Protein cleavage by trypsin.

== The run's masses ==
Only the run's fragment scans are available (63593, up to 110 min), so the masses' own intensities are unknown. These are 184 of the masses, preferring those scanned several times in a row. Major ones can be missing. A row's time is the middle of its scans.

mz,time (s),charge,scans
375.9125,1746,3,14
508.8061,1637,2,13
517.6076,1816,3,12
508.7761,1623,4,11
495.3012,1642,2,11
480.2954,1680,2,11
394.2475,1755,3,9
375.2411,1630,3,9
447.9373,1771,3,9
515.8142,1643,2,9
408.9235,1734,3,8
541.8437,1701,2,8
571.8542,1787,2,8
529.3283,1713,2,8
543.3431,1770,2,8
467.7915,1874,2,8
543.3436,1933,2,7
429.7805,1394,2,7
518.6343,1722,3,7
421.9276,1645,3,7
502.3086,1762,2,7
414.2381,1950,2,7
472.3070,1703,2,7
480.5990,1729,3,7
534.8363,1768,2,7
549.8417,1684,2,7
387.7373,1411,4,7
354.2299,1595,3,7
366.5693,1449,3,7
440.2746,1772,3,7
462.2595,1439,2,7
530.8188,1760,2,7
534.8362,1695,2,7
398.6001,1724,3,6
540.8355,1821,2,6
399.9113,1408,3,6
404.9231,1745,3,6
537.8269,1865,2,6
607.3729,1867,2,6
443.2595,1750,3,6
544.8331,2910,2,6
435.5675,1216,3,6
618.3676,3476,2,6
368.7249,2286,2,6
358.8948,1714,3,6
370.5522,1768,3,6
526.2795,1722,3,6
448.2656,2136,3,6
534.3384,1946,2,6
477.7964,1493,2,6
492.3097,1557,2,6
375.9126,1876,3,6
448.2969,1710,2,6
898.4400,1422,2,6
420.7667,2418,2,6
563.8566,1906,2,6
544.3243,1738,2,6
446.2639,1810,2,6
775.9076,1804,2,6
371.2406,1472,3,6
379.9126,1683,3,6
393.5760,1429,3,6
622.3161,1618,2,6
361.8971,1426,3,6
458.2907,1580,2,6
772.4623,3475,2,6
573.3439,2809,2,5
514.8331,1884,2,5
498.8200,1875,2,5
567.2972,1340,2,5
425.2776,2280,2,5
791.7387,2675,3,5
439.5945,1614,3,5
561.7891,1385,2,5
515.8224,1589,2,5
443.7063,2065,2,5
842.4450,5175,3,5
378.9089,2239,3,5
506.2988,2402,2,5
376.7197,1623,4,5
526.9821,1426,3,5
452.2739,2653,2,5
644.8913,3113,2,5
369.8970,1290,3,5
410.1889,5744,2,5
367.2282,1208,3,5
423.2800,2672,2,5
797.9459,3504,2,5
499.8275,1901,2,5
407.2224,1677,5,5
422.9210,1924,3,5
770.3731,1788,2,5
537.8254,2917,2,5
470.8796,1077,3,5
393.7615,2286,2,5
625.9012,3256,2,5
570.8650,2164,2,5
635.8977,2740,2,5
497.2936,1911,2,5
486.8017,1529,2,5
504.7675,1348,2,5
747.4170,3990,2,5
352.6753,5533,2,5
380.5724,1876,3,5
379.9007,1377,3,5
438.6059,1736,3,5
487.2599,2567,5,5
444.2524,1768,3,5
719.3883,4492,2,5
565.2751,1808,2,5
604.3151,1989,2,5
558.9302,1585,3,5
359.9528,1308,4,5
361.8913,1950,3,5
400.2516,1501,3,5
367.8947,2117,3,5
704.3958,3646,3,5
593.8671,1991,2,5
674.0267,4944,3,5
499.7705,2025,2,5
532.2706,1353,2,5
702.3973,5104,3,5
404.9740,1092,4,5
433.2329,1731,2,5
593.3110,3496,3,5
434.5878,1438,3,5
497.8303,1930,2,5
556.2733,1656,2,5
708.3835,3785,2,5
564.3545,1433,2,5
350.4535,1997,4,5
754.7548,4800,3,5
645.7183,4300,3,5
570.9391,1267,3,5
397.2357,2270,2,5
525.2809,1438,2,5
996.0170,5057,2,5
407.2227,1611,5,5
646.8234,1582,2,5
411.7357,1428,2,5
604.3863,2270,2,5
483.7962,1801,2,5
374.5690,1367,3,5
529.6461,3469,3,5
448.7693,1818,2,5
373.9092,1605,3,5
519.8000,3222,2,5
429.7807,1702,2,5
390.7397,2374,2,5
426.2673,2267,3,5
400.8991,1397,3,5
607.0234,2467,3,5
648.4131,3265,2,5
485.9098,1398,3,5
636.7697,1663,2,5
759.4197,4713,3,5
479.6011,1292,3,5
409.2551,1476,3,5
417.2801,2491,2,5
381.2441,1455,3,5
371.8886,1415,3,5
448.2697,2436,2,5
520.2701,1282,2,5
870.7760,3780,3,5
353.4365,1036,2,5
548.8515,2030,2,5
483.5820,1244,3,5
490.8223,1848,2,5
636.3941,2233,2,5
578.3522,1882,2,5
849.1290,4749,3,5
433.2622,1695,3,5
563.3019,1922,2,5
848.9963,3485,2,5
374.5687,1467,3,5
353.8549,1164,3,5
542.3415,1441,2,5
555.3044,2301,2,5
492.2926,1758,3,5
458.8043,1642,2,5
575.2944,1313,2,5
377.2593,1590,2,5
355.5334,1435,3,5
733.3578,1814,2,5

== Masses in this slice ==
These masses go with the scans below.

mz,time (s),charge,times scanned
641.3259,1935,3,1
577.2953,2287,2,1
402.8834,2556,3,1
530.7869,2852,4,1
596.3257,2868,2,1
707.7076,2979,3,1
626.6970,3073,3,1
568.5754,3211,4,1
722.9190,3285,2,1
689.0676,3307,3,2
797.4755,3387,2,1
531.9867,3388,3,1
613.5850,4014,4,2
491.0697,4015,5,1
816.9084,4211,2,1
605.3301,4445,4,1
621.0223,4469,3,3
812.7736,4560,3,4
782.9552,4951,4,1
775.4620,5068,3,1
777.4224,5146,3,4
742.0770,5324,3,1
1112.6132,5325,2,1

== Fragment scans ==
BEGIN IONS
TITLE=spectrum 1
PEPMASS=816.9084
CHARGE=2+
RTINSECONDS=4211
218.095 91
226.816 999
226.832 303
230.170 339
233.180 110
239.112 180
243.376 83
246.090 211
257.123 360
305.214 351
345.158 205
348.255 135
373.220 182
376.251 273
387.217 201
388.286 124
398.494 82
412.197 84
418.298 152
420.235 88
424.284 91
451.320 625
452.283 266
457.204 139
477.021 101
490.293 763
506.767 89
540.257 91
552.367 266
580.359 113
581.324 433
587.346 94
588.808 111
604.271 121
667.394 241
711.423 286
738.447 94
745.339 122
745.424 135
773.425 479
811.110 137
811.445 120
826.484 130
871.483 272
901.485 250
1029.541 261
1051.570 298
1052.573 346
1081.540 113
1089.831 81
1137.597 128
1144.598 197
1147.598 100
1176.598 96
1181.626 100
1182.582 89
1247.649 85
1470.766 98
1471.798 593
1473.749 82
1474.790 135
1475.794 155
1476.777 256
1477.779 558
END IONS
Match: [TMTpro]-ANPWQQFAETH
Confidence in the match: 0.99
Close rivals: none in contention
Assigned peaks:
257.123,y_2
457.204,y_4
604.271,y_5
376.251,b_1
490.293,b_2
587.346,b_3
773.425,b_4
901.485,b_5
1029.541,b_6
1247.649,b_8
239.112,y_2-H2O
348.255,a_1
412.197,int PWQ
540.257,int PWQQ
305.214,tag ion

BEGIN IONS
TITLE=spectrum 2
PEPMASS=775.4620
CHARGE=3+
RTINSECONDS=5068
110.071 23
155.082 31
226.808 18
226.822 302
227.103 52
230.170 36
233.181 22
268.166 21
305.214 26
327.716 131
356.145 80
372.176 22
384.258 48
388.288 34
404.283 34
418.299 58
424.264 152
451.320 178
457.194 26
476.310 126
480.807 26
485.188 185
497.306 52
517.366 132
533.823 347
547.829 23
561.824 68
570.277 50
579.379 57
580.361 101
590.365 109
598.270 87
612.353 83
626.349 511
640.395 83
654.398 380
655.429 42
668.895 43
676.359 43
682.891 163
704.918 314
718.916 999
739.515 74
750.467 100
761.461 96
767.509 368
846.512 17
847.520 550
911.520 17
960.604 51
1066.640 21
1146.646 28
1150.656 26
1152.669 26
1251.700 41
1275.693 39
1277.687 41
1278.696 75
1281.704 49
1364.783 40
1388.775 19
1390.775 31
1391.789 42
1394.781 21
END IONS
Match: [TMTpro]-LVHIPEEELLPGLEK[TMTpro]
Confidence in the match: 0.99
Close rivals: none in contention
Assigned peaks:
451.320,y_1
580.361,y_2
750.467,y_4
847.520,y_5
424.264,y_5^2
960.604,y_6
480.807,y_6^2
418.299,b_1
517.366,b_2
327.716,b_3^2
767.509,b_4
384.258,b_4^2
497.306,b_6^2
561.824,b_7^2
1251.700,b_8
626.349,b_8^2
1364.783,b_9
682.891,b_9^2
739.515,a_4
268.166,int LPG
356.145,int PEE
372.176,int EEL
485.188,int PEEE
598.270,int PEEEL
110.071,Imm-H
305.214,tag ion

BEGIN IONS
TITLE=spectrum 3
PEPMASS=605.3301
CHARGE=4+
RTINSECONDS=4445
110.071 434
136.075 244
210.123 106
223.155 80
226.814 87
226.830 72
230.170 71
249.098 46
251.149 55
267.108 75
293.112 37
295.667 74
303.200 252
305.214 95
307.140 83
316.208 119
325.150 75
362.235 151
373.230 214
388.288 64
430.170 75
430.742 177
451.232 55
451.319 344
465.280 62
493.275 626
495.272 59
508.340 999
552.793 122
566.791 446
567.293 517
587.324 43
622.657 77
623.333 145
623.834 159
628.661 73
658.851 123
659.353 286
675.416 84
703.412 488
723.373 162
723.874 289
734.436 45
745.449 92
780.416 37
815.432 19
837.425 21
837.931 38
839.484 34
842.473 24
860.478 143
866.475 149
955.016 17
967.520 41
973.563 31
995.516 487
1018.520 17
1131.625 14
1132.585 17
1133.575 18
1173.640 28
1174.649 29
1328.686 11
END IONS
Match: [TMTpro]-GMPLYEHIAELN[Ammonia-loss]GTPGK[TMTpro]
Confidence in the match: 0.75
Close rivals: none in contention
Assigned peaks:
451.319,y_1
508.340,y_2
303.200,y_3^2
860.478,y_6
430.742,y_6^2
973.563,y_7
1173.640,y_9
587.324,y_9^2
362.235,b_1
493.275,b_2
703.412,b_4
866.475,b_5
995.516,b_6
1132.585,b_7
566.791,b_7^2
623.333,b_8^2
658.851,b_9^2
723.373,b_10^2
745.449,y_5-H2O
373.230,y_5-H2O^2
842.473,y_6-H2O
465.280,a_2
675.416,a_4
967.520,a_6
223.155,int HI-CO
249.098,int EH-H2O
251.149,int HI
267.108,int EH
293.112,int YE
430.170,int YEH
451.232,int EHIA
110.071,Imm-H
136.075,Imm-Y
305.214,tag ion
567.293,b_7^2+i
623.834,b_8^2+i
1174.649,y_9+i

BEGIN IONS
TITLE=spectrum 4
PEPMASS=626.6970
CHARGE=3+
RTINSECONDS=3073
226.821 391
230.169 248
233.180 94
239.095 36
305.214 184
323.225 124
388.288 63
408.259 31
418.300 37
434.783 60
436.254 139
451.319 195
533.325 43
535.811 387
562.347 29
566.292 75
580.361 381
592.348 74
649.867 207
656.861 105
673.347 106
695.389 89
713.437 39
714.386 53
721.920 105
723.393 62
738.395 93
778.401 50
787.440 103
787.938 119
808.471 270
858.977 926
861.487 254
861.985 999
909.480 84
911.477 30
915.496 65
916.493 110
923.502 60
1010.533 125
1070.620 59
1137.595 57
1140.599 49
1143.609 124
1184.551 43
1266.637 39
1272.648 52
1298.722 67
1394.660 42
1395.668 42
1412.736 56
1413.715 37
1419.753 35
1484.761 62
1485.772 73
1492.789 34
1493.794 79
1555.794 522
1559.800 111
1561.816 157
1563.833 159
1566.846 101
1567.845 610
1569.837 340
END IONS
Match: [TMTpro]-MK[TMTpro]SDLDEK[TMTpro]
Confidence in the match: 0.99
Close rivals: none in contention
Assigned peaks:
451.319,y_1
580.361,y_2
695.389,y_3
808.471,y_4
923.502,y_5
1010.533,y_6
721.920,y_7^2
436.254,b_1
434.783,b_2^2
1070.620,b_4
535.811,b_4^2
592.348,b_5^2
1298.722,b_6
649.867,b_6^2
714.386,b_7^2
562.347,y_2-H2O
408.259,a_1
305.214,tag ion

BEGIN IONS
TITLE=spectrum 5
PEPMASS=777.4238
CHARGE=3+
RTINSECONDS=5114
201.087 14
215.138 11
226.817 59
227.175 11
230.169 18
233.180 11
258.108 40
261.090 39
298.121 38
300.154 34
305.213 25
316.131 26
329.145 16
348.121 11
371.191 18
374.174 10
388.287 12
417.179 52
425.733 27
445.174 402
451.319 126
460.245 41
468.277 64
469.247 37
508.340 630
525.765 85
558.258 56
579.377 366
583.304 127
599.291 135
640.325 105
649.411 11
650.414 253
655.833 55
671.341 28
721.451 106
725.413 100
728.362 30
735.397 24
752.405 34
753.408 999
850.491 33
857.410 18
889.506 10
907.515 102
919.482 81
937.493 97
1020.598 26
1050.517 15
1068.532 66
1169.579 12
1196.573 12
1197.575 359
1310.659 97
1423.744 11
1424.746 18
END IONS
Match: [TMTpro]-YN[Deamidated]GIPSMEILGEAAAGK[TMTpro]
Confidence in the match: 0.99
Close rivals: none in contention
Assigned peaks:
451.319,y_1
508.340,y_2
579.377,y_3
650.414,y_4
721.451,y_5
850.491,y_6
907.515,y_7
1020.598,y_8
468.277,b_1
583.304,b_2
640.325,b_3
753.408,b_4
937.493,b_6
1068.532,b_7
1197.575,b_8
1310.659,b_9
1423.744,b_10
889.506,y_7-H2O
735.397,b_4-H2O
919.482,b_6-H2O
1050.517,b_7-H2O
725.413,a_4
1169.579,a_8
201.087,int EA
227.175,int IL
258.108,int GEA
261.090,int ME
298.121,int PSM-H2O
300.154,int LGE
316.131,int PSM
329.145,int GEAA
348.121,int SME
371.191,int LGEA
374.174,int MEI
445.174,int PSME
558.258,int PSMEI
671.341,int PSMEIL
305.213,tag ion
1424.746,b_10+i

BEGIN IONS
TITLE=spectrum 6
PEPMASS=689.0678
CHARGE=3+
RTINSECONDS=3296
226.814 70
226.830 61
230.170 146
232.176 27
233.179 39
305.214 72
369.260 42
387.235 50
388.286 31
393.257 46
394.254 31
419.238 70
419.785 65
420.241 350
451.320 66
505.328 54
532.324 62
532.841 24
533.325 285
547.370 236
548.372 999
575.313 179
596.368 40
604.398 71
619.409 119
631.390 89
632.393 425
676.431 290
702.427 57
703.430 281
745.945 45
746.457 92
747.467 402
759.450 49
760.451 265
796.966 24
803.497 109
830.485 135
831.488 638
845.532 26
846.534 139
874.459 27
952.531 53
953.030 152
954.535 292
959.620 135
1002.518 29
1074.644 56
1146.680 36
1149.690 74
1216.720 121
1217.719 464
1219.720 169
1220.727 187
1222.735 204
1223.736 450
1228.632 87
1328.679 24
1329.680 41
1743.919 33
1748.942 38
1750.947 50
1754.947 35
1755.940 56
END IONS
Match: [TMTpro]-K[TMTpro]TPQQALDTAVER
Confidence in the match: 0.90
Close rivals: none in contention
Assigned peaks:
575.313,y_5
874.459,y_8
1002.518,y_9
1328.679,y_12
369.260,b_1^2
419.785,b_2^2
596.368,b_5^2
745.945,b_8^2
305.214,tag ion
Apparently also in the isolation window: [TMTpro]-DLVAGAPK[TMTpro]/2 at m/z 689.93, with y_1 451.320, b_2 533.325, y_2 548.372, y_3 619.409, b_3 632.393, y_4 676.431, b_4 703.430, y_5 747.467, b_5 760.451, b_6 831.488, y_6 846.534, y_7 959.620

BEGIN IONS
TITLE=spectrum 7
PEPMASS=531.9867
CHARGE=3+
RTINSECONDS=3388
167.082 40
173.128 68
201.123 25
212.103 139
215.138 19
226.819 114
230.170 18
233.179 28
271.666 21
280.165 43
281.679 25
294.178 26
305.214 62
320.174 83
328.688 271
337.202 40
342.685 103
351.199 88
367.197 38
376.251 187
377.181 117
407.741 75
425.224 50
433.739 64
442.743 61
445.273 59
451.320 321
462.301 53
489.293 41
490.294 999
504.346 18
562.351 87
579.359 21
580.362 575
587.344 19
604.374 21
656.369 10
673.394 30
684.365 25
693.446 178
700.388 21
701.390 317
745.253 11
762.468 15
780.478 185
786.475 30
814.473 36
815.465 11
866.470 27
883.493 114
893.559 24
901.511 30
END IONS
Match: [TMTpro]-ANPNLSIEK[TMTpro]
Confidence in the match: 0.99
Close rivals: none in contention
Assigned peaks:
451.320,y_1
580.362,y_2
693.446,y_3
780.478,y_4
893.559,y_5
376.251,b_1
490.294,b_2
587.344,b_3
701.390,b_4
814.473,b_5
901.511,b_6
562.351,y_2-H2O
281.679,y_2-H2O^2
762.468,y_4-H2O
684.365,b_4-NH3
883.493,b_6-H2O
462.301,a_2
673.394,a_4
786.475,a_5
173.128,int LS-CO
201.123,int LS
212.103,int NP
305.214,tag ion

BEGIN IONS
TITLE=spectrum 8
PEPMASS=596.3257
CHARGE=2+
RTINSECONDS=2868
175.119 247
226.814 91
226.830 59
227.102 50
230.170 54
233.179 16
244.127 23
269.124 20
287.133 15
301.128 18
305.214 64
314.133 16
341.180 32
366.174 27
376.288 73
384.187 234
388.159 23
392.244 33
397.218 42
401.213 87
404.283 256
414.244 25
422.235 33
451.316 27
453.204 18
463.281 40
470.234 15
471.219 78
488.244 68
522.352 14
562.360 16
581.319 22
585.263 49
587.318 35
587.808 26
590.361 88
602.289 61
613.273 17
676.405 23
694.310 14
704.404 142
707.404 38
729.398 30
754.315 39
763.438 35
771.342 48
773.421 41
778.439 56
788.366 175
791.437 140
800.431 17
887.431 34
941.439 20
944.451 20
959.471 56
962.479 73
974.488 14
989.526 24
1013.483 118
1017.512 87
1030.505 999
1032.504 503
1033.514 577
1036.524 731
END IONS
Match: [TMTpro]-VWNSPER
Confidence in the match: 0.99
Close rivals: none in contention
Assigned peaks:
175.119,y_1
401.213,y_3
488.244,y_4
602.289,y_5
788.366,y_6
404.283,b_1
590.361,b_2
704.404,b_3
791.437,b_4
287.133,y_2-NH3
384.187,y_3-NH3
470.234,y_4-H2O
471.219,y_4-NH3
585.263,y_5-NH3
771.342,y_6-NH3
773.421,b_4-H2O
376.288,a_1
562.360,a_2
676.405,a_3
763.438,a_4
587.318,p-H2O^2
587.808,p-NH3^2
314.133,int SPE
388.159,int WNS
305.214,tag ion

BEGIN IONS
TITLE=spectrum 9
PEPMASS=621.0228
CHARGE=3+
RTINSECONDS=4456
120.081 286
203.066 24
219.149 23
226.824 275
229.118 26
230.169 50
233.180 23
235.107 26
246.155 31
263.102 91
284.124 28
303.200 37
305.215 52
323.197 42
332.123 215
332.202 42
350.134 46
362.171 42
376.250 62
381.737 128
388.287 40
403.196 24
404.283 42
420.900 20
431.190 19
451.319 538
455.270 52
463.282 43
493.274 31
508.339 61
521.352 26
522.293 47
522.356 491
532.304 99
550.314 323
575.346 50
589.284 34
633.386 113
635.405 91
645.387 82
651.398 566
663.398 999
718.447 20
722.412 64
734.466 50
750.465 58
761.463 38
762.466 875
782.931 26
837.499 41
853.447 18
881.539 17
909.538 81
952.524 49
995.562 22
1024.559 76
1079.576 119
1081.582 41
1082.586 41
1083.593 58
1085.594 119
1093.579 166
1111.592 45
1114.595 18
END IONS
Match: [TMTpro]-ASSLVFDSVEAK[TMTpro]
Confidence in the match: 0.99
Close rivals: none in contention
Assigned peaks:
451.319,y_1
522.356,y_2
651.398,y_3
750.465,y_4
837.499,y_5
952.524,y_6
376.250,b_1
463.282,b_2
550.314,b_3
663.398,b_4
762.466,b_5
909.538,b_6
1024.559,b_7
1111.592,b_8
633.386,y_3-H2O
1081.582,y_7-H2O
532.304,b_3-H2O
645.387,b_4-H2O
1093.579,b_8-H2O
635.405,a_4
881.539,a_6
1083.593,a_8
203.066,int DS
229.118,int VE
235.107,int FD-CO
263.102,int FD
332.123,int FDS-H2O
350.134,int FDS
362.171,int VFD
120.081,Imm-F
305.215,tag ion
1082.586,y_7-H2O+i

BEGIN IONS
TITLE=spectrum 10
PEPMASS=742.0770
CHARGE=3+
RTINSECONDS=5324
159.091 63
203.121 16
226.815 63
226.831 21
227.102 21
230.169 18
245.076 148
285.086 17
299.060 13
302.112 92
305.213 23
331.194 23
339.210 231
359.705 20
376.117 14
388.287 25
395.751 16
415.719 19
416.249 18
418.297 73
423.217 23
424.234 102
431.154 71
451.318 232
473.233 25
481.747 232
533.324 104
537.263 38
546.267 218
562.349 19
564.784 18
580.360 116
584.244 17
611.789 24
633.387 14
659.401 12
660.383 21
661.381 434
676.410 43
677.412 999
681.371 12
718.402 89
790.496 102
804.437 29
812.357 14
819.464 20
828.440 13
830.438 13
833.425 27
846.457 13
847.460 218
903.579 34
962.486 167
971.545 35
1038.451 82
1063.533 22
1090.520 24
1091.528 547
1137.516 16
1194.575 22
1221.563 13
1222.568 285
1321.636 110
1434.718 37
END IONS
Match: [TMTpro]-LDQWDEMVLLPEK[TMTpro]
Confidence in the match: 0.99
Close rivals: none in contention
Assigned peaks:
451.318,y_1
580.360,y_2
677.412,y_3
339.210,y_3^2
790.496,y_4
395.751,y_4^2
903.579,y_5
846.457,y_11^2
418.297,b_1
533.324,b_2
661.381,b_3
847.460,b_4
962.486,b_5
1091.528,b_6
1222.568,b_7
1321.636,b_8
1434.718,b_9
562.349,y_2-H2O
659.401,y_3-H2O
660.383,y_3-NH3
830.438,b_4-NH3
633.387,a_3
819.464,a_4
1063.533,a_6
1194.575,a_7
227.102,int PE
245.076,int DE
302.112,int WD
376.117,int DEM
431.154,int WDE
159.091,Imm-W
305.213,tag ion
Apparently also in the isolation window: [TMTpro]-ANLDLASVVPELDMYDR/3 at m/z 742.39, with y_4 584.244, b_4 718.402, y_6 812.357, y_8 1038.451, y_9 1137.516

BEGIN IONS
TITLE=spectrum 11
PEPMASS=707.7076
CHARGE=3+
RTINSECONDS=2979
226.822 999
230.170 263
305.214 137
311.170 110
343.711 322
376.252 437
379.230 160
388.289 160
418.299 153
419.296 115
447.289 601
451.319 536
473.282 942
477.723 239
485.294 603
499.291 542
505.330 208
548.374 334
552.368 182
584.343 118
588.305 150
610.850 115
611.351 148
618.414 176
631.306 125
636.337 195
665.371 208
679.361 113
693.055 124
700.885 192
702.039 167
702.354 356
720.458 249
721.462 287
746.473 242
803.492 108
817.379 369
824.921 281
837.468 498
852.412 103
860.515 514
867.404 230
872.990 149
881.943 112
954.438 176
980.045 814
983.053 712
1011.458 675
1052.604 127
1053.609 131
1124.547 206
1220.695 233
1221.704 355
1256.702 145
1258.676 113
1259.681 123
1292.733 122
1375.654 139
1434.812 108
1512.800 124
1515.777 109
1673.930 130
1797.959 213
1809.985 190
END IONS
Match: [TMTpro]-LSIQGGHLGHDNN[Deamidated]GGIAR
Confidence in the match: 0.99
Close rivals: none in contention
Assigned peaks:
473.282,y_5
588.305,y_6
702.354,y_7
817.379,y_8
954.438,y_9
477.723,y_9^2
1011.458,y_10
1124.547,y_11
631.306,y_12^2
1375.654,y_14
852.412,y_17^2
418.299,b_1
505.330,b_2
618.414,b_3
746.473,b_4
803.492,b_5
860.515,b_6
499.291,b_7^2
584.343,b_9^2
824.921,b_13^2
881.943,b_15^2
702.039,p-NH3^3
305.214,tag ion

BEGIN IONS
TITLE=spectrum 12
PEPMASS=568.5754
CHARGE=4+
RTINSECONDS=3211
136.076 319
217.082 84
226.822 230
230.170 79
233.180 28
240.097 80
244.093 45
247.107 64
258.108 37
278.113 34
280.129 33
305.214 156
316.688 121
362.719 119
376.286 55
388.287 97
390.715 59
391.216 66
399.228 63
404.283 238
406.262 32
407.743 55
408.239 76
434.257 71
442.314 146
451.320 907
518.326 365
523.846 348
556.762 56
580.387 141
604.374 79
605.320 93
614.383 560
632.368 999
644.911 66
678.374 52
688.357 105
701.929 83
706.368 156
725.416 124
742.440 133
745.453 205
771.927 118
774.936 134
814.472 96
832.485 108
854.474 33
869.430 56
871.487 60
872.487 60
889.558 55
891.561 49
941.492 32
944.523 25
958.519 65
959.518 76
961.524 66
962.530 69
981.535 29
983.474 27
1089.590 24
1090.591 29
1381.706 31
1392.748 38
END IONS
Match: [TMTpro]-ENGTYNEIYK[TMTpro]K[TMTpro]
Confidence in the match: 0.99
Close rivals: none in contention
Assigned peaks:
451.320,y_1
442.314,y_2^2
523.846,y_3^2
580.387,y_4^2
644.911,y_5^2
701.929,y_6^2
434.257,b_1
605.320,b_3
706.368,b_4
869.430,b_5
983.474,b_6
688.357,b_4-H2O
406.262,a_1
678.374,a_4
136.076,Imm-Y
305.214,tag ion

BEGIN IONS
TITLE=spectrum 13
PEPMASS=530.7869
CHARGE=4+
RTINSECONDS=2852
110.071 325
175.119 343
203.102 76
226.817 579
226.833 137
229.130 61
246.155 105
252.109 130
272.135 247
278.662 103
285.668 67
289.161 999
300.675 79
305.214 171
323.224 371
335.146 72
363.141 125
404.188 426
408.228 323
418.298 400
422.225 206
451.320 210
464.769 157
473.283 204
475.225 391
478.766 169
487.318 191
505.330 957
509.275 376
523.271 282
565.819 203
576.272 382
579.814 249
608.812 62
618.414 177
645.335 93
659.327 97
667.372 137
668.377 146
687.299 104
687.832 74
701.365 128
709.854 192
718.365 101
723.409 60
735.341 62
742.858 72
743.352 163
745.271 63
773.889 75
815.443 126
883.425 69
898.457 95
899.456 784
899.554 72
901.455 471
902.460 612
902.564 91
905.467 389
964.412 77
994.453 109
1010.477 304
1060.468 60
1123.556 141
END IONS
Against scan 11, this peptide measures about 0.98 Da lighter. Recurring here: that scan's b_1, b_2, b_3 and y_5. Moved by the same mass: that scan's y_7 to 701.365, y_10 to 1010.477, y_11 to 1123.556.
Match: [TMTpro]-LSIQGGHLGHDNNGGIAR
Confidence in the match: 0.99
Close rivals: none in contention
Assigned peaks:
175.119,y_1
246.155,y_2
473.283,y_5
701.365,y_7
1010.477,y_10
1123.556,y_11
659.327,y_13^2
687.832,y_14^2
418.298,b_1
505.330,b_2
618.414,b_3
229.130,y_2-NH3
742.858,y_15-H2O^2
743.352,y_15-NH3^2
487.318,b_2-H2O
252.109,int GGH
110.071,Imm-H
305.214,tag ion
Apparently also in the isolation window: [TMTpro]-TTGWSAHIMEQTADNR/4 at m/z 531.26, with y_2 289.161, y_3 404.188, y_4 475.225, y_5 576.272, y_8 964.412

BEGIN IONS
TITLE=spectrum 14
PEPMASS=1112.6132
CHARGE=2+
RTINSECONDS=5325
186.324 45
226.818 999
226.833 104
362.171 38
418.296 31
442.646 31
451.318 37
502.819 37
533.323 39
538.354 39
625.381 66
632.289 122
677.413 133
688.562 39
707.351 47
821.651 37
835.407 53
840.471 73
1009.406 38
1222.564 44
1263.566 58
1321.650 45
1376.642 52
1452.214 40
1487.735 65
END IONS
The same neutral mass as scan 10, in a different charge state and at about the same time. Recurring here: that scan's b_1, b_2, b_7, y_1 and y_3.
Match: [TMTpro]-LDQWDEMVLLPEK[TMTpro]
Confidence in the match: 0.90
Close rivals: none in contention
Assigned peaks:
451.318,y_1
677.413,y_3
418.296,b_1
533.323,b_2
1222.564,b_7

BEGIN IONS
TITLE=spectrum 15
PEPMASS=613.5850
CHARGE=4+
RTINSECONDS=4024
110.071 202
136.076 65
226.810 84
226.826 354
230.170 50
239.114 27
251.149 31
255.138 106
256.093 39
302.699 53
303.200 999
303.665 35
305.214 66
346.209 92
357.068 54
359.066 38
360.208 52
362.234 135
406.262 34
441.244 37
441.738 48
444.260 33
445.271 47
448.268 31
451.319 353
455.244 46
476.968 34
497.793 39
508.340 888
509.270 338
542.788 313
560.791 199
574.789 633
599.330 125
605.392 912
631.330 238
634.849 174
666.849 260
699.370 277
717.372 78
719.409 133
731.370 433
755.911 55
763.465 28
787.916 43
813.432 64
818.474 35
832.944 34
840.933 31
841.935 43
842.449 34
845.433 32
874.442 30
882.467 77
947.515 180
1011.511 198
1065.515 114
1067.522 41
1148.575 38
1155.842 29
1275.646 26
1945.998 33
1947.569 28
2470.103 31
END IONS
Match: [TMTpro]-GM[Oxidation]PLYEHIAELNGTPGK[TMTpro]
Confidence in the match: 0.99
Close rivals: none in contention
Assigned peaks:
451.319,y_1
508.340,y_2
605.392,y_3
303.200,y_3^2
763.465,y_5
362.234,b_1
509.270,b_2
719.409,b_4
882.467,b_5
1011.511,b_6
1148.575,b_7
574.789,b_7^2
631.330,b_8^2
666.849,b_9^2
731.370,b_10^2
787.916,b_11^2
445.271,b_2-CH4SO
818.474,b_5-CH4SO
947.515,b_6-CH4SO
251.149,int HI
110.071,Imm-H
136.076,Imm-Y
305.214,tag ion

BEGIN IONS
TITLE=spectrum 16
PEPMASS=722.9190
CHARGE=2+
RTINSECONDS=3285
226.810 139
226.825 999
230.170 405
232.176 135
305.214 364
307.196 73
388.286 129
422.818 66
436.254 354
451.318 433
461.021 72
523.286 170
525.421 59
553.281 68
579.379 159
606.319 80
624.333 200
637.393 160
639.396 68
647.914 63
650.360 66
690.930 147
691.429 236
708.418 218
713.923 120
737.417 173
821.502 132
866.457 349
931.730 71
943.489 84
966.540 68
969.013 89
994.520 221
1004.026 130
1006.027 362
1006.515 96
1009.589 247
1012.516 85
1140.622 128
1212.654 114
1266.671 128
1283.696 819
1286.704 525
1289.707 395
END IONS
Match: [TMTpro]-MSTLEQK[TMTpro]
Confidence in the match: 0.99
Close rivals: none in contention
Assigned peaks:
451.318,y_1
579.379,y_2
708.418,y_3
821.502,y_4
1009.589,y_6
436.254,b_1
523.286,b_2
624.333,b_3
737.417,b_4
866.457,b_5
994.520,b_6
606.319,b_3-H2O
713.923,p-H2O^2
305.214,tag ion

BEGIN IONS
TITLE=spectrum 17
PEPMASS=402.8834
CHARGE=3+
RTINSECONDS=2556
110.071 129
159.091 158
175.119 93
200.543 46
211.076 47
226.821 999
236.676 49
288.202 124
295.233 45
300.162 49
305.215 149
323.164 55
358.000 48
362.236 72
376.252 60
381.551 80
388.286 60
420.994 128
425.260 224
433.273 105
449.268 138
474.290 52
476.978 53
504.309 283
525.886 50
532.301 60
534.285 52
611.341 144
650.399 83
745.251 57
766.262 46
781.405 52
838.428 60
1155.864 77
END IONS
Match: [TMTpro]-GSM[Oxidation]WHIR
Confidence in the match: 0.99
Close rivals: none in contention
Assigned peaks:
175.119,y_1
288.202,y_2
425.260,y_3
611.341,y_4
362.236,b_1
449.268,b_2
781.405,y_6-CH4SO
532.301,b_3-CH4SO
381.551,p-CH4SO^3
110.071,Imm-H
159.091,Imm-W
305.215,tag ion

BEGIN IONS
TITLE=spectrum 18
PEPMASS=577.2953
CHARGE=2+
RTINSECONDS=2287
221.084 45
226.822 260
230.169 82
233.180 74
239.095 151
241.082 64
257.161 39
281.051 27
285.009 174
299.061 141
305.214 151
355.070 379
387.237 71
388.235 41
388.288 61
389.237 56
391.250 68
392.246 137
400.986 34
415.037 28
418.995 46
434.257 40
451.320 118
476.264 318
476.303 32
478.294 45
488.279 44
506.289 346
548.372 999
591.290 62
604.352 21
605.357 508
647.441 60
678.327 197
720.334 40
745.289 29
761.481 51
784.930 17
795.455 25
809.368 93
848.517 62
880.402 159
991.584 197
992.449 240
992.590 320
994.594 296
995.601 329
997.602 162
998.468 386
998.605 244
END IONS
Match: [TMTpro]-EEDMAVR
Confidence in the match: 0.90
Close rivals: none in contention
Assigned peaks:
476.264,y_4
591.290,y_5
720.334,y_6
434.257,b_1
678.327,b_3
809.368,b_4
880.402,b_5
257.161,y_2-NH3
305.214,tag ion

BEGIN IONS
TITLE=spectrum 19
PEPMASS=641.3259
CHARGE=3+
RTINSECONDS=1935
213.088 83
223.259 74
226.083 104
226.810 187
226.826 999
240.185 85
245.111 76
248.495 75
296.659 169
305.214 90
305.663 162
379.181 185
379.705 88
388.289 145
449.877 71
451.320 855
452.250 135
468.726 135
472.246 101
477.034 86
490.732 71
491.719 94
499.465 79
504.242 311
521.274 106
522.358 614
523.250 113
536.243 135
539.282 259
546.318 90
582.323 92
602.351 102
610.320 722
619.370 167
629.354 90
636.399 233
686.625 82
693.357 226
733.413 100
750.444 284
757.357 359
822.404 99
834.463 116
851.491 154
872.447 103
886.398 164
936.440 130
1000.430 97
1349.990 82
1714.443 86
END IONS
Match: [TMTpro]-M[Oxidation]SAM[Oxidation]ENATNNAK[TMTpro]
Confidence in the match: 0.99
Close rivals: none in contention
Assigned peaks:
451.320,y_1
522.358,y_2
636.399,y_3
750.444,y_4
851.491,y_5
452.250,b_1
539.282,b_2
610.320,b_3
757.357,b_4
886.398,b_5
619.370,y_3-NH3
733.413,y_4-NH3
834.463,y_5-NH3
521.274,b_2-H2O
546.318,b_3-CH4SO
693.357,b_4-CH4SO
822.404,b_5-CH4SO
936.440,b_6-CH4SO
582.323,a_3
305.214,tag ion

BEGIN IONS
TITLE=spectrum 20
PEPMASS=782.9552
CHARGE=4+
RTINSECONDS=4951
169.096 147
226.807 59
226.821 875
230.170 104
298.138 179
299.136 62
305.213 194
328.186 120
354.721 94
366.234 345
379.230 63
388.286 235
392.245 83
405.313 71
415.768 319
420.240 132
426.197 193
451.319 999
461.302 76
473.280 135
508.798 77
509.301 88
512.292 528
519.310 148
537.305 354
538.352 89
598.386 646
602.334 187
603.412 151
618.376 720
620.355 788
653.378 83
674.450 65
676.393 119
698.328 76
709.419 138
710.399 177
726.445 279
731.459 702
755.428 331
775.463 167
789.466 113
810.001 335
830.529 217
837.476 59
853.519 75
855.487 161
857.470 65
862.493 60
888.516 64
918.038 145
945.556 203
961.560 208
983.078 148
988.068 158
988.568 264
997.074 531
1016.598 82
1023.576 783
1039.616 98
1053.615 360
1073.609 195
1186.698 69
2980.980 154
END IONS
Match: [TMTpro]-DVVLVDAGLK[TMTpro]SESAIPAEQFK[TMTpro]
Confidence in the match: 0.99
Close rivals: none in contention
Assigned peaks:
451.319,y_1
598.386,y_2
726.445,y_3
855.487,y_4
1023.576,y_6
512.292,y_6^2
653.378,y_19^4
420.240,b_1
519.310,b_2
618.376,b_3
731.459,b_4
830.529,b_5
945.556,b_6
1016.598,b_7
1073.609,b_8
1186.698,b_9
810.001,b_10^2
853.519,b_11^2
918.038,b_12^2
961.560,b_13^2
997.074,b_14^2
1053.615,b_15^2
709.419,y_3-NH3
837.476,y_4-H2O
988.068,b_14-H2O^2
988.568,b_14-NH3^2
392.245,a_1
169.096,int PA
298.138,int PAE
328.186,int LVD
426.197,int PAEQ
603.412,int GLK[TMTpro]
674.450,int AGLK[TMTpro]
305.213,tag ion

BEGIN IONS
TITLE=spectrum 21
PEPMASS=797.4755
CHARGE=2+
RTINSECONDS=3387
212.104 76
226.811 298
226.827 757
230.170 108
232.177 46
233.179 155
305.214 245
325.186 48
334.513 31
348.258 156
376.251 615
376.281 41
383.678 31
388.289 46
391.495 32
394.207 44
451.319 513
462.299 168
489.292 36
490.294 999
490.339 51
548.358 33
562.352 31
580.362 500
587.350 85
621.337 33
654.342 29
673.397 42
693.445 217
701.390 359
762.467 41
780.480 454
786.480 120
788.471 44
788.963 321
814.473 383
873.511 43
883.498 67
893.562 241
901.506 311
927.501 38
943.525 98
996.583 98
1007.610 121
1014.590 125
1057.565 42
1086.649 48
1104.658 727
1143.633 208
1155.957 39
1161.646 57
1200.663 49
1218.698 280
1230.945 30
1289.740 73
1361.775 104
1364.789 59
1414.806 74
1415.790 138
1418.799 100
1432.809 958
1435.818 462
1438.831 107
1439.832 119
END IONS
Same neutral mass as scan 7, at another charge and at about the same time. Recurring here: that scan's b_4, b_5, b_6, y_1, y_2, y_3, y_4 and y_5.
Match: [TMTpro]-ANPNLSIEK[TMTpro]
Confidence in the match: 0.99
Close rivals: none in contention
Assigned peaks:
451.319,y_1
580.362,y_2
693.445,y_3
780.480,y_4
893.562,y_5
1007.610,y_6
1104.658,y_7
1218.698,y_8
376.251,b_1
490.294,b_2
587.350,b_3
701.390,b_4
814.473,b_5
901.506,b_6
1014.590,b_7
1143.633,b_8
562.352,y_2-H2O
762.467,y_4-H2O
1086.649,y_7-H2O
883.498,b_6-H2O
996.583,b_7-H2O
348.258,a_1
462.299,a_2
673.397,a_4
786.480,a_5
873.511,a_6
788.471,p-H2O^2
788.963,p-NH3^2
212.104,int NP
325.186,int PNL
654.342,int PNLSIE
305.214,tag ion

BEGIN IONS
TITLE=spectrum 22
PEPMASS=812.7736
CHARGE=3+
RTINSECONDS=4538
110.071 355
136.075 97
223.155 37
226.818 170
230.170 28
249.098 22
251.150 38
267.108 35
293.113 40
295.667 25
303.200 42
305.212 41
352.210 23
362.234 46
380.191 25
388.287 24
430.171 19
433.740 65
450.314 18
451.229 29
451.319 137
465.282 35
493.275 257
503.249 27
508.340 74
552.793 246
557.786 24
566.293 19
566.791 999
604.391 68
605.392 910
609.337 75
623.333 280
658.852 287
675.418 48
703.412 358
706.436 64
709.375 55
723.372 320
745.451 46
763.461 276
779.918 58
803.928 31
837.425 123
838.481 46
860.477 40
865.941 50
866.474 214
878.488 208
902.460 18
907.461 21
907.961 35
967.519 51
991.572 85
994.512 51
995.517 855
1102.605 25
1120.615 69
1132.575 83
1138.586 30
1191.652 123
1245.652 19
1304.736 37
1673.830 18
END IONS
Relative to scan 15, the neutral mass is about 15.01 Da lighter. Recurring here: that scan's b_1, y_1, y_2, y_3, y_3^2 and y_5.
Match: [TMTpro]-GMPLYEHIAELN[Deamidated]GTPGK[TMTpro]
Confidence in the match: 0.99
Close rivals: none in contention
Assigned peaks:
451.319,y_1
508.340,y_2
605.392,y_3
303.200,y_3^2
706.436,y_4
763.461,y_5
878.488,y_6
991.572,y_7
1120.615,y_8
1191.652,y_9
1304.736,y_10
362.234,b_1
493.275,b_2
703.412,b_4
866.474,b_5
995.517,b_6
1132.575,b_7
566.791,b_7^2
1245.652,b_8
623.333,b_8^2
658.852,b_9^2
723.372,b_10^2
779.918,b_11^2
837.425,b_12^2
865.941,b_13^2
745.451,y_5-H2O
860.477,y_6-H2O
1102.605,y_8-H2O
557.786,b_7-H2O^2
907.461,b_14-H2O^2
465.282,a_2
675.418,a_4
838.481,a_5
967.519,a_6
223.155,int HI-CO
249.098,int EH-H2O
251.150,int HI
267.108,int EH
293.113,int YE
380.191,int EHI
430.171,int YEH
451.229,int EHIA
503.249,int PLYE
110.071,Imm-H
136.075,Imm-Y
305.212,tag ion
907.961,b_14-H2O^2+i

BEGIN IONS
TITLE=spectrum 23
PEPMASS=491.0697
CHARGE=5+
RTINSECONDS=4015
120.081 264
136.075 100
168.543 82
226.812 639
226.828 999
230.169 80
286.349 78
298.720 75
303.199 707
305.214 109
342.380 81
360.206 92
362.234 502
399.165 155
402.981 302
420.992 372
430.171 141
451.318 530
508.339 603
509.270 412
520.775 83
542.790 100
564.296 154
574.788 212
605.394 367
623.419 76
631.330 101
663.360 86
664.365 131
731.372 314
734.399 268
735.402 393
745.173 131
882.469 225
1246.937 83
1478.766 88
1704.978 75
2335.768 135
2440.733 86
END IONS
Same neutral mass as scan 15, in a different charge state and at about the same time. Recurring here: scan 15's b_5, b_7^2, b_8^2, b_10^2, y_1, y_2, y_3 and y_3^2.
Match: [TMTpro]-GM[Oxidation]PLYEHIAELNGTPGK[TMTpro]
Confidence in the match: 0.99
Close rivals: none in contention
Assigned peaks:
451.318,y_1
508.339,y_2
605.394,y_3
303.199,y_3^2
362.234,b_1
509.270,b_2
882.469,b_5
574.788,b_7^2
631.330,b_8^2
731.372,b_10^2
430.171,int YEH
136.075,Imm-Y
305.214,tag ion

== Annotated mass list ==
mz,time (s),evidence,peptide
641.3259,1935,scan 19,[TMTpro]-M[Oxidation]SAM[Oxidation]ENATNNAK[TMTpro]
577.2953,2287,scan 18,[TMTpro]-EEDMAVR
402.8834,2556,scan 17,[TMTpro]-GSM[Oxidation]WHIR
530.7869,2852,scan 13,[TMTpro]-LSIQGGHLGHDNNGGIAR
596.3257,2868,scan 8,[TMTpro]-VWNSPER
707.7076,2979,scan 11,[TMTpro]-LSIQGGHLGHDNN[Deamidated]GGIAR
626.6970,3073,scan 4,[TMTpro]-MK[TMTpro]SDLDEK[TMTpro]
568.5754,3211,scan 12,[TMTpro]-ENGTYNEIYK[TMTpro]K[TMTpro]
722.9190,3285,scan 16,[TMTpro]-MSTLEQK[TMTpro]
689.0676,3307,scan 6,[TMTpro]-K[TMTpro]TPQQALDTAVER
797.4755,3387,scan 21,[TMTpro]-ANPNLSIEK[TMTpro]
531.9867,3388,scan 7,[TMTpro]-ANPNLSIEK[TMTpro]
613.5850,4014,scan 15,[TMTpro]-GM[Oxidation]PLYEHIAELNGTPGK[TMTpro]
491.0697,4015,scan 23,[TMTpro]-GM[Oxidation]PLYEHIAELNGTPGK[TMTpro]
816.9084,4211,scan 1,[TMTpro]-ANPWQQFAETH
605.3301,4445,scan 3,[TMTpro]-GMPLYEHIAELN[Ammonia-loss]GTPGK[TMTpro] (uncertain)
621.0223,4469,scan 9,[TMTpro]-ASSLVFDSVEAK[TMTpro]
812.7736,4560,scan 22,[TMTpro]-GMPLYEHIAELN[Deamidated]GTPGK[TMTpro]
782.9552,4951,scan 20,[TMTpro]-DVVLVDAGLK[TMTpro]SESAIPAEQFK[TMTpro]
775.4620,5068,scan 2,[TMTpro]-LVHIPEEELLPGLEK[TMTpro]
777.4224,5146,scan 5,[TMTpro]-YN[Deamidated]GIPSMEILGEAAAGK[TMTpro]
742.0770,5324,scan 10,[TMTpro]-LDQWDEMVLLPEK[TMTpro]
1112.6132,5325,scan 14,[TMTpro]-LDQWDEMVLLPEK[TMTpro]